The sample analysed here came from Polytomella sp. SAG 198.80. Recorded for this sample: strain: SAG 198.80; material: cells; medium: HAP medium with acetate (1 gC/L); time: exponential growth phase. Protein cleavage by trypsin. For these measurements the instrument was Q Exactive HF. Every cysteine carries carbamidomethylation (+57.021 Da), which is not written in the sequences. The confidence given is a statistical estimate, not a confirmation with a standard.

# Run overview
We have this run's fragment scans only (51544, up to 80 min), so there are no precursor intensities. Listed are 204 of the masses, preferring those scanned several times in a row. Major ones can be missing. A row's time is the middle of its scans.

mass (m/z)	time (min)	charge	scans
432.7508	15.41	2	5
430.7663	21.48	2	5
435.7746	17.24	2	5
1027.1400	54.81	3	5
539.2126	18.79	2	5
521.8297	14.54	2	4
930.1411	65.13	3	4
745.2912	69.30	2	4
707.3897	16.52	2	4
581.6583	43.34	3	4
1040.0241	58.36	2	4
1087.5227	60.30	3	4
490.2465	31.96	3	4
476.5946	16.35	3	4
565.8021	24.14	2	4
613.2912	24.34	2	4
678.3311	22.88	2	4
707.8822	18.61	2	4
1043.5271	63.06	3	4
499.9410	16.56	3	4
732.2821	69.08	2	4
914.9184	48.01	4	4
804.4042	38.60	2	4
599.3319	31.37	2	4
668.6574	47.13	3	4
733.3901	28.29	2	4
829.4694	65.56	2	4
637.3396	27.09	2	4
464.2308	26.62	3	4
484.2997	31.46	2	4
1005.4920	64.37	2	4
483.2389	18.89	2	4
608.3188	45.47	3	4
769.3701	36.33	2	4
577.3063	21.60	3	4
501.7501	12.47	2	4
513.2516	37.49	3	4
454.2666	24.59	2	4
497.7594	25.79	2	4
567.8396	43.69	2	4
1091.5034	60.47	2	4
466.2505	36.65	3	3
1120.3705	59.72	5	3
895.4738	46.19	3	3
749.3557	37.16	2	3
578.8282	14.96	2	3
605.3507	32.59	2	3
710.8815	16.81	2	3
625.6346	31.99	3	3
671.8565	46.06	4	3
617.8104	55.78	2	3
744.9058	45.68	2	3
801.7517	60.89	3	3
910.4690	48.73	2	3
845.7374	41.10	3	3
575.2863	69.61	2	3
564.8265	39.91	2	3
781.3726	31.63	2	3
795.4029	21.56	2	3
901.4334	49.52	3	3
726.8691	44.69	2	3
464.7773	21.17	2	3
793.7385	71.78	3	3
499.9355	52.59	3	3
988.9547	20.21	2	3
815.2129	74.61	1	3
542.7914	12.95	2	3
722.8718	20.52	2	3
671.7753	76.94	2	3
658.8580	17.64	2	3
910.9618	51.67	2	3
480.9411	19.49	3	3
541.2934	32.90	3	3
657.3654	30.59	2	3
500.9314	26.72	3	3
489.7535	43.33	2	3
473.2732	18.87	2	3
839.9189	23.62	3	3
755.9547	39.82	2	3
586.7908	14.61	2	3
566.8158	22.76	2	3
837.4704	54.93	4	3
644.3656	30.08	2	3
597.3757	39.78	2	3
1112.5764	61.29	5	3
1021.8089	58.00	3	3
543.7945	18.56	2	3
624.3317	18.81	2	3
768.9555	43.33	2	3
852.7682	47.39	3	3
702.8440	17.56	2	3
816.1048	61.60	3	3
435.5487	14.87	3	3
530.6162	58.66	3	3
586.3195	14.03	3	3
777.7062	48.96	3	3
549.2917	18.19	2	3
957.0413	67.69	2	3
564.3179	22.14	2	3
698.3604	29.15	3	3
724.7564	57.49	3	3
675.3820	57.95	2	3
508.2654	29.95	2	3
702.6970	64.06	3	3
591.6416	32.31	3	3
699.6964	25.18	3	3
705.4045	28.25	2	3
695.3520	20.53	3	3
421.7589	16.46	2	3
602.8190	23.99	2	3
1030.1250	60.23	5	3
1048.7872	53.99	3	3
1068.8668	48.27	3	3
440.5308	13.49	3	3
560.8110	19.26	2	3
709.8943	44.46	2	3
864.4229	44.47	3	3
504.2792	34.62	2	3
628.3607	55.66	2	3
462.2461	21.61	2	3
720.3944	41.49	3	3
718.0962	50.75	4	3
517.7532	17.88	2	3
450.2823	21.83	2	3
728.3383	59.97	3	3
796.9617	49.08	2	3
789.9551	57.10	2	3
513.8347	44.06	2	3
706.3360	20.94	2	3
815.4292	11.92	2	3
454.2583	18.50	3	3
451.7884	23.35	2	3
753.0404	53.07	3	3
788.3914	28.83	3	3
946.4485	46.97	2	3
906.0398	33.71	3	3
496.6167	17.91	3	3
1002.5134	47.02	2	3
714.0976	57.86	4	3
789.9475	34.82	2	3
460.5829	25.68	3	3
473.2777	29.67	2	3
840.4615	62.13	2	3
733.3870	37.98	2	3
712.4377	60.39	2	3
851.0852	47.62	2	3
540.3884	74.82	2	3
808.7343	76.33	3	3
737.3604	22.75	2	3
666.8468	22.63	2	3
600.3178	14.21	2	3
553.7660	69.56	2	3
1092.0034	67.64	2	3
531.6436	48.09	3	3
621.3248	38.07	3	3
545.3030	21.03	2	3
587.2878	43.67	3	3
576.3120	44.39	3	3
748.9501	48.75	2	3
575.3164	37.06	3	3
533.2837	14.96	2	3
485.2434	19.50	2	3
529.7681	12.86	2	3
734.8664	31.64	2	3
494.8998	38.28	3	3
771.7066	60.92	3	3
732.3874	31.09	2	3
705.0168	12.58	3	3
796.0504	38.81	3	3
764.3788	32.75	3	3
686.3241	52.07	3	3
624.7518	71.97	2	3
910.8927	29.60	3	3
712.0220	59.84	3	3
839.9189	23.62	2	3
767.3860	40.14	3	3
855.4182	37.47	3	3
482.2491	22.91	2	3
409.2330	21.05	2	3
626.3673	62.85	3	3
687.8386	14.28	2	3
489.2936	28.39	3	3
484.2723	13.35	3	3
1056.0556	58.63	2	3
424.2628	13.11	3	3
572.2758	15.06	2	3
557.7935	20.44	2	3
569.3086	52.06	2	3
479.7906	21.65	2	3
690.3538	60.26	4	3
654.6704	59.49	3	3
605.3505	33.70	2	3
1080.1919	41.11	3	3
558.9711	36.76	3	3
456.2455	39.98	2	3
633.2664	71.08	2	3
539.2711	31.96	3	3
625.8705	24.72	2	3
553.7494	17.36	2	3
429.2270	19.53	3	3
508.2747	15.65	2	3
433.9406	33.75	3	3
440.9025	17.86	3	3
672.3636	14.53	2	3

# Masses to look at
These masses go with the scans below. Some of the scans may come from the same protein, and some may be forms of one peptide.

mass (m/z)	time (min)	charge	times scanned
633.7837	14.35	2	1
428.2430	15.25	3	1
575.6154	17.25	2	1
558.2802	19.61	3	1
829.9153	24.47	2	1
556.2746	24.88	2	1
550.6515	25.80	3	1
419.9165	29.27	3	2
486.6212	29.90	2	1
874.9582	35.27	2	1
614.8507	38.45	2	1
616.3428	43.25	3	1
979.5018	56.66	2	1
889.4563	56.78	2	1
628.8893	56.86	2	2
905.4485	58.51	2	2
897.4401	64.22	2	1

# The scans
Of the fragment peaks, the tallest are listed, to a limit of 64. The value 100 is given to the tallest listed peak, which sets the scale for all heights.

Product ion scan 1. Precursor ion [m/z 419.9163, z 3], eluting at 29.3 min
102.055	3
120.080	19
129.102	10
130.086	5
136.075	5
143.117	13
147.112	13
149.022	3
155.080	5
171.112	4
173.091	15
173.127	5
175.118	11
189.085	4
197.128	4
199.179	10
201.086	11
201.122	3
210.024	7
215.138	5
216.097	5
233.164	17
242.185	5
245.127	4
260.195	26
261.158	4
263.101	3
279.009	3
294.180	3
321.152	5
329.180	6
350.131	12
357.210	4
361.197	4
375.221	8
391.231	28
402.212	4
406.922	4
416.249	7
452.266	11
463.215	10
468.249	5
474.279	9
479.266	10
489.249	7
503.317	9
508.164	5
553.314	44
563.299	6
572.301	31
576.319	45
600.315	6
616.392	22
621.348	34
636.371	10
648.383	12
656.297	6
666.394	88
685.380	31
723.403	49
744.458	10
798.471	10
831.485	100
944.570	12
Proposed sequence: GRPLLELGGAFK
Confidence in the match: 75%
Annotation:
- immonium E, 102.06
- immonium F, 120.08
- y1-H2O, 129.10
- y1-NH3, 130.09
- y1, 147.11
- y2, 294.18
- y7++, 361.20
- y9++, 474.28
- y5, 479.27
- b6-H2O, 648.38
- b6, 666.39

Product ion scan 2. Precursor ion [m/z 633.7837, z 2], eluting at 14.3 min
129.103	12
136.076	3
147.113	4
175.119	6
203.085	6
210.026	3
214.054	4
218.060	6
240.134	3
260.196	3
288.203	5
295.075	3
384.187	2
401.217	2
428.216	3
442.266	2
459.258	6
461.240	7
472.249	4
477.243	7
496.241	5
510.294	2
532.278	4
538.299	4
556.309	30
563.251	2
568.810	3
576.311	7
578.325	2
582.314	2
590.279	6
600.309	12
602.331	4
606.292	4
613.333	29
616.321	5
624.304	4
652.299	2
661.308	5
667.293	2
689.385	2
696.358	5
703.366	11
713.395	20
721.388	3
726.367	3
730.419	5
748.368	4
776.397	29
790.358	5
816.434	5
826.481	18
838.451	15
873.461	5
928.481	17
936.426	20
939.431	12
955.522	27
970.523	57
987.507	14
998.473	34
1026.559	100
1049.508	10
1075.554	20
Proposed sequence: GCLCYGPPGTGK
Confidence in the match: 99%
Annotation:
- y1-H2O, 129.10
- immonium Y, 136.08
- y1, 147.11
- b2, 218.06
- y5, 459.26
- y6-H2O, 538.30
- y6, 556.31
- y7, 613.33
- y8, 776.40
- y9, 936.43
- y10, 1049.51
Further peaks fit a co-eluting peptide: LKAEIIQAPER, 2+, precursor 634.37. Ions: y1 175.12, y3 401.22, b4 442.27, y4 472.25, y5 600.31, y6 713.40, y7 826.48, y8 955.52, y9 1026.56

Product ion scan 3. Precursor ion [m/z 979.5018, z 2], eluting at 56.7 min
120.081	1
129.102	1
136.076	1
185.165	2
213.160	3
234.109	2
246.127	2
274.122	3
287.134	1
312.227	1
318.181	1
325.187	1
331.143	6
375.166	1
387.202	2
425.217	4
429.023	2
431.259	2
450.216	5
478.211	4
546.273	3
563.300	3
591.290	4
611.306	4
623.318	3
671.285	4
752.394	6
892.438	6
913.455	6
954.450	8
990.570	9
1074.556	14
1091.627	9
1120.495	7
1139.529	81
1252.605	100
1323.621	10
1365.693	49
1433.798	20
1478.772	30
Proposed sequence: CLGFLILGQSDVIDSYR via the M+2 peak
Confidence in the match: 99%
Annotation:
- immonium F, 120.08
- immonium Y, 136.08
- internal VI-CO, 185.17
- internal VI, 213.16
- a2, 246.13
- b2, 274.12
- internal LGF, 318.18
- b3, 331.14
- y3, 425.22
- a4, 450.22
- b4, 478.21
- a5, 563.30
- b5, 591.29
- y6, 752.39
- y8, 954.45
- y10, 1139.53
- y11, 1252.61
- y12, 1365.69
- y13, 1478.77

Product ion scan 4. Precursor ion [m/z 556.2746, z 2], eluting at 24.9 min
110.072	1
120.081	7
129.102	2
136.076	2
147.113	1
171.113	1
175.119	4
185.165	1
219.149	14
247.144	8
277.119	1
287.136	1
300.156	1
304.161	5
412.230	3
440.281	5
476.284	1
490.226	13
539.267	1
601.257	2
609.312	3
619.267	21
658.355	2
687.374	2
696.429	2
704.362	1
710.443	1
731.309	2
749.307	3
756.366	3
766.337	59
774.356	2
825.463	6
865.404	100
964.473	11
Proposed sequence: FVVFEGEER
Confidence in the match: 99%
Annotation:
- immonium F, 120.08
- y1, 175.12
- a2, 219.15
- b2, 247.14
- internal FE, 277.12
- y2-NH3, 287.14
- y2, 304.16
- y4, 490.23
- y5-H2O, 601.26
- y5, 619.27
- y6-NH3, 749.31
- y6, 766.34
- y7, 865.40
- y8, 964.47

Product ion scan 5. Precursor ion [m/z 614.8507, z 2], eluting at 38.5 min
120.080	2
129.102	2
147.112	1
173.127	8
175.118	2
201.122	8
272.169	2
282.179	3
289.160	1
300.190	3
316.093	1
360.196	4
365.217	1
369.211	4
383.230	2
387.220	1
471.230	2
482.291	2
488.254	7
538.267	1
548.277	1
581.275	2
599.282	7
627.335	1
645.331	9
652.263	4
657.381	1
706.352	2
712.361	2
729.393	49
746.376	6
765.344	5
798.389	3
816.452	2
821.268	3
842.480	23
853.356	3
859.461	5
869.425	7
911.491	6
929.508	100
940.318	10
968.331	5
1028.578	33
Proposed sequence: SLVSLIQQAGGR
Confidence in the match: 99%
Annotation:
- a2, 173.13
- y1, 175.12
- b2, 201.12
- b3-H2O, 282.18
- y3, 289.16
- b3, 300.19
- y4, 360.20
- b4-H2O, 369.21
- b4, 387.22
- y5-NH3, 471.23
- b5-H2O, 482.29
- y5, 488.25
- y6-NH3, 599.28
- y7, 729.39
- y8, 842.48
- y9-H2O, 911.49
- y9, 929.51
- y10, 1028.58

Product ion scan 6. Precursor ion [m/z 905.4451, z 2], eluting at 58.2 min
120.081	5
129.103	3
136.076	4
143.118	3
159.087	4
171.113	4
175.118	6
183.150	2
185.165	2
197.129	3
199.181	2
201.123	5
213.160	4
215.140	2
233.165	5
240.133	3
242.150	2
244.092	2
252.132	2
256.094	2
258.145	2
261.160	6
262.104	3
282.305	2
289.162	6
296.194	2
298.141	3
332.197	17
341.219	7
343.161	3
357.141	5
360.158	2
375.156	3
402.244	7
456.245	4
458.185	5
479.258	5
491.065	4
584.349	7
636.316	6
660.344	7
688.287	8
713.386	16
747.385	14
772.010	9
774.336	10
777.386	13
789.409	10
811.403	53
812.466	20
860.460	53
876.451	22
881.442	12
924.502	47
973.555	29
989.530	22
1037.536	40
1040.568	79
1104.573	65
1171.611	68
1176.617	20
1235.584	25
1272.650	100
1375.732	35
Proposed sequence: VTDSATMDIVEM[Oxidation]VLGGR
Confidence in the match: 99%
Annotation:
- y1, 175.12
- b2, 201.12
- y3, 289.16
- b3-H2O, 298.14
- y4, 402.24
- y6-CH4SO, 584.35
- b7-H2O, 688.29
- y7-CH4SO, 713.39
- y7, 777.39
- y8, 876.45
- y9, 989.53
- y10-CH4SO, 1040.57
- y10, 1104.57
- y11-CH4SO, 1171.61
- y12-CH4SO, 1272.65

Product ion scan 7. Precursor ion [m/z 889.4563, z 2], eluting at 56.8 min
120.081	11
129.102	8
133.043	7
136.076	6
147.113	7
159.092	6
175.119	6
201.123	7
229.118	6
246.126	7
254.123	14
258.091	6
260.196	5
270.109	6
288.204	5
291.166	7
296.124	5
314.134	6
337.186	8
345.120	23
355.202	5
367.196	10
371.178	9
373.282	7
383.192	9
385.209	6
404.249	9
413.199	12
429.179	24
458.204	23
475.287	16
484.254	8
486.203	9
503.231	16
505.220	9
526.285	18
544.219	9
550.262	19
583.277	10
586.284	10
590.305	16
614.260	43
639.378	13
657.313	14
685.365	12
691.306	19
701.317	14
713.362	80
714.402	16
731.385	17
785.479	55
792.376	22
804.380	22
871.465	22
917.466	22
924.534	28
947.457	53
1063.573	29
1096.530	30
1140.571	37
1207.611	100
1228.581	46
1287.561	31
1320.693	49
Proposed sequence: SPCIIFIDEIDAIGSK
Confidence in the match: 99%
Annotation:
- immonium F, 120.08
- y1-H2O, 129.10
- immonium C(cam), 133.04
- y1, 147.11
- y3, 291.17
- b3, 345.12
- y4, 404.25
- b4, 458.20
- y5, 475.29
- internal PCII, 484.25
- y6, 590.31
- y9, 947.46
- y11, 1207.61
- y12, 1320.69

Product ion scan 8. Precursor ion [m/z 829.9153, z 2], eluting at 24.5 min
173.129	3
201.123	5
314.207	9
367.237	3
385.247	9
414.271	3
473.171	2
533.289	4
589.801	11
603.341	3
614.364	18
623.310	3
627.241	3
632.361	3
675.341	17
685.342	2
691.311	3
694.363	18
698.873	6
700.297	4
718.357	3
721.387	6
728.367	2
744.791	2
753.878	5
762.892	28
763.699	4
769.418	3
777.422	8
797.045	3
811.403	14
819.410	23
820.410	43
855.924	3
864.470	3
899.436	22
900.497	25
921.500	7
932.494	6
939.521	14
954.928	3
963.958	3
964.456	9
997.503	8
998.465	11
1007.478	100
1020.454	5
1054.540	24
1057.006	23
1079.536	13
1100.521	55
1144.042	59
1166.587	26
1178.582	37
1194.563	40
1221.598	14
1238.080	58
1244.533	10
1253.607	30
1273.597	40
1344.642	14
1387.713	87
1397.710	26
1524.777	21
Proposed sequence: QMTELDIGHVGEVTK via the M+2 peak
Confidence in the match: 55%
Annotation:
- b4-NH3, 473.17
- y5, 533.29
- y6, 632.36
- b6-H2O, 700.30
- y7, 769.42
- precursor-NH3++, 820.41
- y9-H2O, 921.50
- y9, 939.52
- b9-H2O, 1007.48
- y10, 1054.54
- y13, 1397.71

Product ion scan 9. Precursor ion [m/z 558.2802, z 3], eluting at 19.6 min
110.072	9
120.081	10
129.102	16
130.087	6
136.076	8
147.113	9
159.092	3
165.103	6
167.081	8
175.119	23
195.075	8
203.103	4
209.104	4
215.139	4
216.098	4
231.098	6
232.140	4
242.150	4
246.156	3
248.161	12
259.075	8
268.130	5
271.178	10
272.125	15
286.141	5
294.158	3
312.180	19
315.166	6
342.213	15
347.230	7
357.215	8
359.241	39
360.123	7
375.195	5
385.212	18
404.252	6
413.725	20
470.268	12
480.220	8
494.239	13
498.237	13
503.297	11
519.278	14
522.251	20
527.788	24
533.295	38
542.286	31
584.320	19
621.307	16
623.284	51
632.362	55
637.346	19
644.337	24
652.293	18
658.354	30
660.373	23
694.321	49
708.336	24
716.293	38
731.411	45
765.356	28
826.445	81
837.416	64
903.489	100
Proposed sequence: QM[Oxidation]TELDIGHVGEVTK
Confidence in the match: 99%
Annotation:
- immonium H, 110.07
- y1-H2O, 129.10
- y1-NH3, 130.09
- y1, 147.11
- y2, 248.16
- b2-NH3, 259.08
- internal DIG, 286.14
- internal GHV, 294.16
- y3, 347.23
- b3-NH3, 360.12
- y7++, 385.21
- y8++, 413.73
- y9++, 470.27
- y10++, 527.79
- y5, 533.30
- y11++, 584.32
- y6, 632.36
- b6-H2O, 716.29
- y8, 826.45

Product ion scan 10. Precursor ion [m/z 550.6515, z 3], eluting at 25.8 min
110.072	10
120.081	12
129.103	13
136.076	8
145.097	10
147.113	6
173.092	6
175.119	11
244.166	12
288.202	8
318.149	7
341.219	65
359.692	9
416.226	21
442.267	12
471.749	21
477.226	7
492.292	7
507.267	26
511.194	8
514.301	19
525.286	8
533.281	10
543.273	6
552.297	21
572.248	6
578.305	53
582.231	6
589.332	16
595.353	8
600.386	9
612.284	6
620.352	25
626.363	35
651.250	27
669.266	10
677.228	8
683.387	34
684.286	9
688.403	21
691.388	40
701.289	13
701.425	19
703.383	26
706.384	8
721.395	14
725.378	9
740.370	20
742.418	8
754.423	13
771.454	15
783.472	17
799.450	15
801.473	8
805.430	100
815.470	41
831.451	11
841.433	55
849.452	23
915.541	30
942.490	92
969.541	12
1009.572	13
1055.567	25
Proposed sequence: LLHGAQTQLVFTPPK
Confidence in the match: 99%
Annotation:
- immonium H, 110.07
- immonium F, 120.08
- y1-H2O, 129.10
- y1, 147.11
- y2, 244.17
- y3, 341.22
- b8-H2O++, 416.23
- y4, 442.27
- b5, 492.29
- y5, 589.33
- b6, 620.35
- y6, 688.40
- b7-H2O, 703.38
- b7, 721.40
- y7-H2O, 783.47
- b8-H2O, 831.45
- b8, 849.45

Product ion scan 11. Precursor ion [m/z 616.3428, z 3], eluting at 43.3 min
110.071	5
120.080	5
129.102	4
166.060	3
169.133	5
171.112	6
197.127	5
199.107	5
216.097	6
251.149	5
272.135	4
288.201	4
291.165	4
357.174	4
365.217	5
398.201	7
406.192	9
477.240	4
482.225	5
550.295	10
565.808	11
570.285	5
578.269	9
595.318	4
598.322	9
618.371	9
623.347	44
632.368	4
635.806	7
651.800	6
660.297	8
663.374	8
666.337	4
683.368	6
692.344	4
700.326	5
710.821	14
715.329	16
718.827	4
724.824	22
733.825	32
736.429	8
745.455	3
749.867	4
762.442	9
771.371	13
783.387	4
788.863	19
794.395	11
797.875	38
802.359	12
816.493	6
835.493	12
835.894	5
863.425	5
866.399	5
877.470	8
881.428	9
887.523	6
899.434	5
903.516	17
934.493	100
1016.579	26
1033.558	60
Proposed sequence: QIQELAESIVLPIEHK
Confidence in the match: 90%
Annotation:
- immonium H, 110.07
- y1-H2O, 129.10
- b4-NH3, 482.23
- y5, 623.35
- b6-NH3, 666.34
- b6, 683.37
- y6, 736.43
- b7-H2O, 794.40
- y7, 835.49
- b8-H2O, 881.43
- b8, 899.43

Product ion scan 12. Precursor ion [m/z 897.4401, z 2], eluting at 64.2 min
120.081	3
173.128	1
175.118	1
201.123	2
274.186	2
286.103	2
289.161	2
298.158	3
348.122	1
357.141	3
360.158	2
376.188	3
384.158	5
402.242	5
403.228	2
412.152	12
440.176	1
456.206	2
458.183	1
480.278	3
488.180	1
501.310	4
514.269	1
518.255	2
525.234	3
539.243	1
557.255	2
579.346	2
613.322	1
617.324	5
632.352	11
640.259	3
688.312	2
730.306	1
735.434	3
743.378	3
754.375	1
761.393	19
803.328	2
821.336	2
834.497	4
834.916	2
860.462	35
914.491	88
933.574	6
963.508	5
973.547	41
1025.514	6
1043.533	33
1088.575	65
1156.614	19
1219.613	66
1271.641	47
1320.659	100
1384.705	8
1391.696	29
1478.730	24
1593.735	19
Compared with scan 6, the neutral mass is about 16.01 Da lighter. Recurring here: that scan's b2, y1, y3 and y4. Moved by the same mass: that scan's y7 to 761.39, y10 to 1088.58.
Proposed sequence: VTDSATMDIVEMVLGGR
Confidence in the match: 99%
Annotation:
- a2, 173.13
- y1, 175.12
- b2, 201.12
- y3, 289.16
- internal TMD, 348.12
- internal MDI, 360.16
- y4, 402.24
- b5-H2O, 456.21
- y5, 501.31
- b6-H2O, 557.26
- y6, 632.35
- y7-H2O, 743.38
- y7, 761.39
- b8-H2O, 803.33
- b8, 821.34
- y8, 860.46
- y9, 973.55
- y10, 1088.58
- y11, 1219.61
- y12, 1320.66
- y13, 1391.70
- y14, 1478.73

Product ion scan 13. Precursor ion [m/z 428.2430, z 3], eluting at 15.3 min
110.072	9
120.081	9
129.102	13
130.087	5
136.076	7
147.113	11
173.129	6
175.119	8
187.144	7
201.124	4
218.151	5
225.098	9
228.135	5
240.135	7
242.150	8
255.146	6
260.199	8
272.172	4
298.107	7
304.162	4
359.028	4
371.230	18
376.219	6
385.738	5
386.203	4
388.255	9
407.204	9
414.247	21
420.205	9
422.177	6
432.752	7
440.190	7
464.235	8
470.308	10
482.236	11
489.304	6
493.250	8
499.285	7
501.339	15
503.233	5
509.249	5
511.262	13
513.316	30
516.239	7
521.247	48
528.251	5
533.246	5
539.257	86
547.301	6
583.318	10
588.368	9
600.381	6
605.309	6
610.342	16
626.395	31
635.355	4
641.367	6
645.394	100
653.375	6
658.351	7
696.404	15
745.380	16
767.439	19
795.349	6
Proposed sequence: HSVTGGVGSIQLK
Confidence in the match: 99%
Annotation:
- immonium H, 110.07
- y1-H2O, 129.10
- y1-NH3, 130.09
- y1, 147.11
- internal VT-CO, 173.13
- internal VT, 201.12
- b2, 225.10
- internal IQ, 242.15
- y2, 260.20
- y3-NH3, 371.23
- internal GSIQ, 386.20
- y3, 388.26
- b4-H2O, 407.20
- b5, 482.24
- y4, 501.34
- a6, 511.26
- b6-H2O, 521.25
- b6, 539.26
- y5, 588.37
- y6, 645.39

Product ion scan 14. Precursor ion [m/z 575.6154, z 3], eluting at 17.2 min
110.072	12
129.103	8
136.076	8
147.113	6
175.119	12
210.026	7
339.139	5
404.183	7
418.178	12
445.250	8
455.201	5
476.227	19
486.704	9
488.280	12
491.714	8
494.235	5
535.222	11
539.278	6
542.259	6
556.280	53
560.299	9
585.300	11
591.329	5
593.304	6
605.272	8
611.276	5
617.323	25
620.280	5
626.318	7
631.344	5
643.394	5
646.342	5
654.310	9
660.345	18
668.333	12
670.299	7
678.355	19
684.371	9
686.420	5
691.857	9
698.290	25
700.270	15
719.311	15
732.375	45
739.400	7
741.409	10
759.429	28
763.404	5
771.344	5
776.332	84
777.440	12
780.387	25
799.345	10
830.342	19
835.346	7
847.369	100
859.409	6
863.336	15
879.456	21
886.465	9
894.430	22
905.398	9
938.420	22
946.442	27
Proposed sequence: KM[Oxidation]NVAGDVNYEELAR
Confidence in the match: 90%
Annotation:
- immonium Y, 136.08
- y1, 175.12
- y4, 488.28
- y5, 617.32
- y12++, 668.33
- y6, 780.39
- y7, 894.43

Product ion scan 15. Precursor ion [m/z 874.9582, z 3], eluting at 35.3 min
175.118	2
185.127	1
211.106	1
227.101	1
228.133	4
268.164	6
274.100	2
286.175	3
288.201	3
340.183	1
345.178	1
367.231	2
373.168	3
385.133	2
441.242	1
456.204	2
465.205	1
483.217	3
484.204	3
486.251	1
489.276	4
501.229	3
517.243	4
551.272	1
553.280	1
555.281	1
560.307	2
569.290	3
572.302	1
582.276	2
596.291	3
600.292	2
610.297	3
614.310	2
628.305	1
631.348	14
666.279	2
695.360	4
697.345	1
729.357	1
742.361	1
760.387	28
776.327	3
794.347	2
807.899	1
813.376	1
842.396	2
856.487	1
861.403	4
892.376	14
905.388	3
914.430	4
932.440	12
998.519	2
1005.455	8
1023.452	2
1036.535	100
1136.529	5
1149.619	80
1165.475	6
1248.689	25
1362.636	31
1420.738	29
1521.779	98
Proposed sequence: unidentified

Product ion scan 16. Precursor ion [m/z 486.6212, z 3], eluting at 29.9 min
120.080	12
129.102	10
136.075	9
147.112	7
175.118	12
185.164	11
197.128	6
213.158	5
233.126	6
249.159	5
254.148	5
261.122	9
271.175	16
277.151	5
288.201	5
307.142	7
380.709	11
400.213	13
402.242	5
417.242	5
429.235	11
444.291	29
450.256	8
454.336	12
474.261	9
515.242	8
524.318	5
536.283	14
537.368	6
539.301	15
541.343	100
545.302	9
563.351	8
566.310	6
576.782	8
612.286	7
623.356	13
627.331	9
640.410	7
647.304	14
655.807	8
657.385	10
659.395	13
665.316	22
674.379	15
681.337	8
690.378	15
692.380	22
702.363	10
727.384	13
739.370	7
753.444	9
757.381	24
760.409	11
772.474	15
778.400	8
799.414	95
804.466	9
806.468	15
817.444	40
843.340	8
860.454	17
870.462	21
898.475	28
Proposed sequence: KLVLM[Oxidation]TDVPGVLR via the M+1 peak
Confidence in the match: 99%
Annotation:
- y1, 175.12
- internal VPG, 254.15
- y5++, 271.18
- y2, 288.20
- y4, 444.29
- b4, 454.34
- y5-NH3, 524.32
- y5, 541.34
- y6, 640.41
- b7-CH4SO, 753.44
- b7, 817.44

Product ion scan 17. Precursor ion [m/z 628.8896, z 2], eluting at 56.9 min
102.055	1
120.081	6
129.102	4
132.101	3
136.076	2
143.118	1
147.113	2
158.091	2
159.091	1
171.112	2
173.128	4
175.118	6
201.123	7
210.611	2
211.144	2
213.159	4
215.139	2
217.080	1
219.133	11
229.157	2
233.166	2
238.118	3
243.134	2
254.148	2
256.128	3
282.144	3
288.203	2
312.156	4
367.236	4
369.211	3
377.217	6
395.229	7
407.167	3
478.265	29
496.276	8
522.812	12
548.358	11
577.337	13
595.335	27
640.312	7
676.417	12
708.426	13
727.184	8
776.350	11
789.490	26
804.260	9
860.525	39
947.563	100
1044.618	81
Proposed sequence: VLPSALQIFLR
Confidence in the match: 99%
Annotation:
- immonium F, 120.08
- y1-NH3, 158.09
- y1, 175.12
- internal LP, 211.14
- b2, 213.16
- internal PSA-H2O, 238.12
- internal PSA, 256.13
- y2, 288.20
- internal LPSA, 369.21
- y9++, 522.81
- y4, 548.36
- y5, 676.42
- y6, 789.49
- y7, 860.53
- y8, 947.56
- y9, 1044.62

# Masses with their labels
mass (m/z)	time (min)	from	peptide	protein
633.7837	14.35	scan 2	GCLCYGPPGTGK	AAA+ ATPase domain-containing protein (A0A7S0VM72)
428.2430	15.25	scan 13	HSVTGGVGSIQLK	Uncharacterized protein (A0A7S0URW2)
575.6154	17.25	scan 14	KM[Oxidation]NVAGDVNYEELAR	AAA+ ATPase domain-containing protein (A0A7S0VM72)
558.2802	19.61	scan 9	QM[Oxidation]TELDIGHVGEVTK	acetylglutamate kinase (A6XGV3)
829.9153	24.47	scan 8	QMTELDIGHVGEVTK via the M+2 peak (uncertain)	acetylglutamate kinase (A6XGV3), if the peptide is right
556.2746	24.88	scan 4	FVVFEGEER	Nitroreductase domain-containing protein (A0A7S0UZA5)
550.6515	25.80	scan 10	LLHGAQTQLVFTPPK	Uncharacterized protein (A0A7S0URW2)
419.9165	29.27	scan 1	GRPLLELGGAFK (uncertain)	Uncharacterized protein (A0A7S0YQI0), if the peptide is right
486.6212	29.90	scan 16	KLVLM[Oxidation]TDVPGVLR via the M+1 peak	acetylglutamate kinase (A6XGV3)
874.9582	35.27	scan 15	unknown	-
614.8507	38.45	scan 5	SLVSLIQQAGGR	acetylglutamate kinase (A6XGV3)
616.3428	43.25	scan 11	QIQELAESIVLPIEHK	AAA+ ATPase domain-containing protein (A0A7S0VM72)
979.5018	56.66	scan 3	CLGFLILGQSDVIDSYR via the M+2 peak	Nitroreductase domain-containing protein (A0A7S0UZA5)
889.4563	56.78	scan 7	SPCIIFIDEIDAIGSK	AAA+ ATPase domain-containing protein (A0A7S0VM72)
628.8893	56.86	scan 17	VLPSALQIFLR	Uncharacterized protein (A0A7S0YQI0)
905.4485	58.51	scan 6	VTDSATMDIVEM[Oxidation]VLGGR	acetylglutamate kinase (A6XGV3)
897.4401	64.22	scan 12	VTDSATMDIVEMVLGGR	acetylglutamate kinase (A6XGV3)

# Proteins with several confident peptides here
- Scans 2, 7, 11 and 14: 4 peptides of AAA+ ATPase domain-containing protein (PPAR00522_LOCUS22098, A0A7S0VM72, Polytomella parva). These scans cover residues 181-196, 209-220, 266-281 and 359-373 of its 395 residues.
- Scans 3 and 4: 2 peptides of Nitroreductase domain-containing protein (PPAR00522_LOCUS6584, A0A7S0UZA5, Polytomella parva). These scans cover residues 135-143 and 258-274 of its 288 residues.
- Scans 5, 6, 9, 12 and 16: 4 peptides of acetylglutamate kinase (A6XGV3, Polytomella parva). These scans cover residues 132-148, 152-163, 179-193 and 242-254 of its 329 residues. Scan 8 may belong here too.
- Scans 10 and 13: 2 peptides of Uncharacterized protein (PPAR00522_LOCUS6499, A0A7S0URW2, Polytomella parva). These scans cover residues 39-51 and 151-165 of its 276 residues.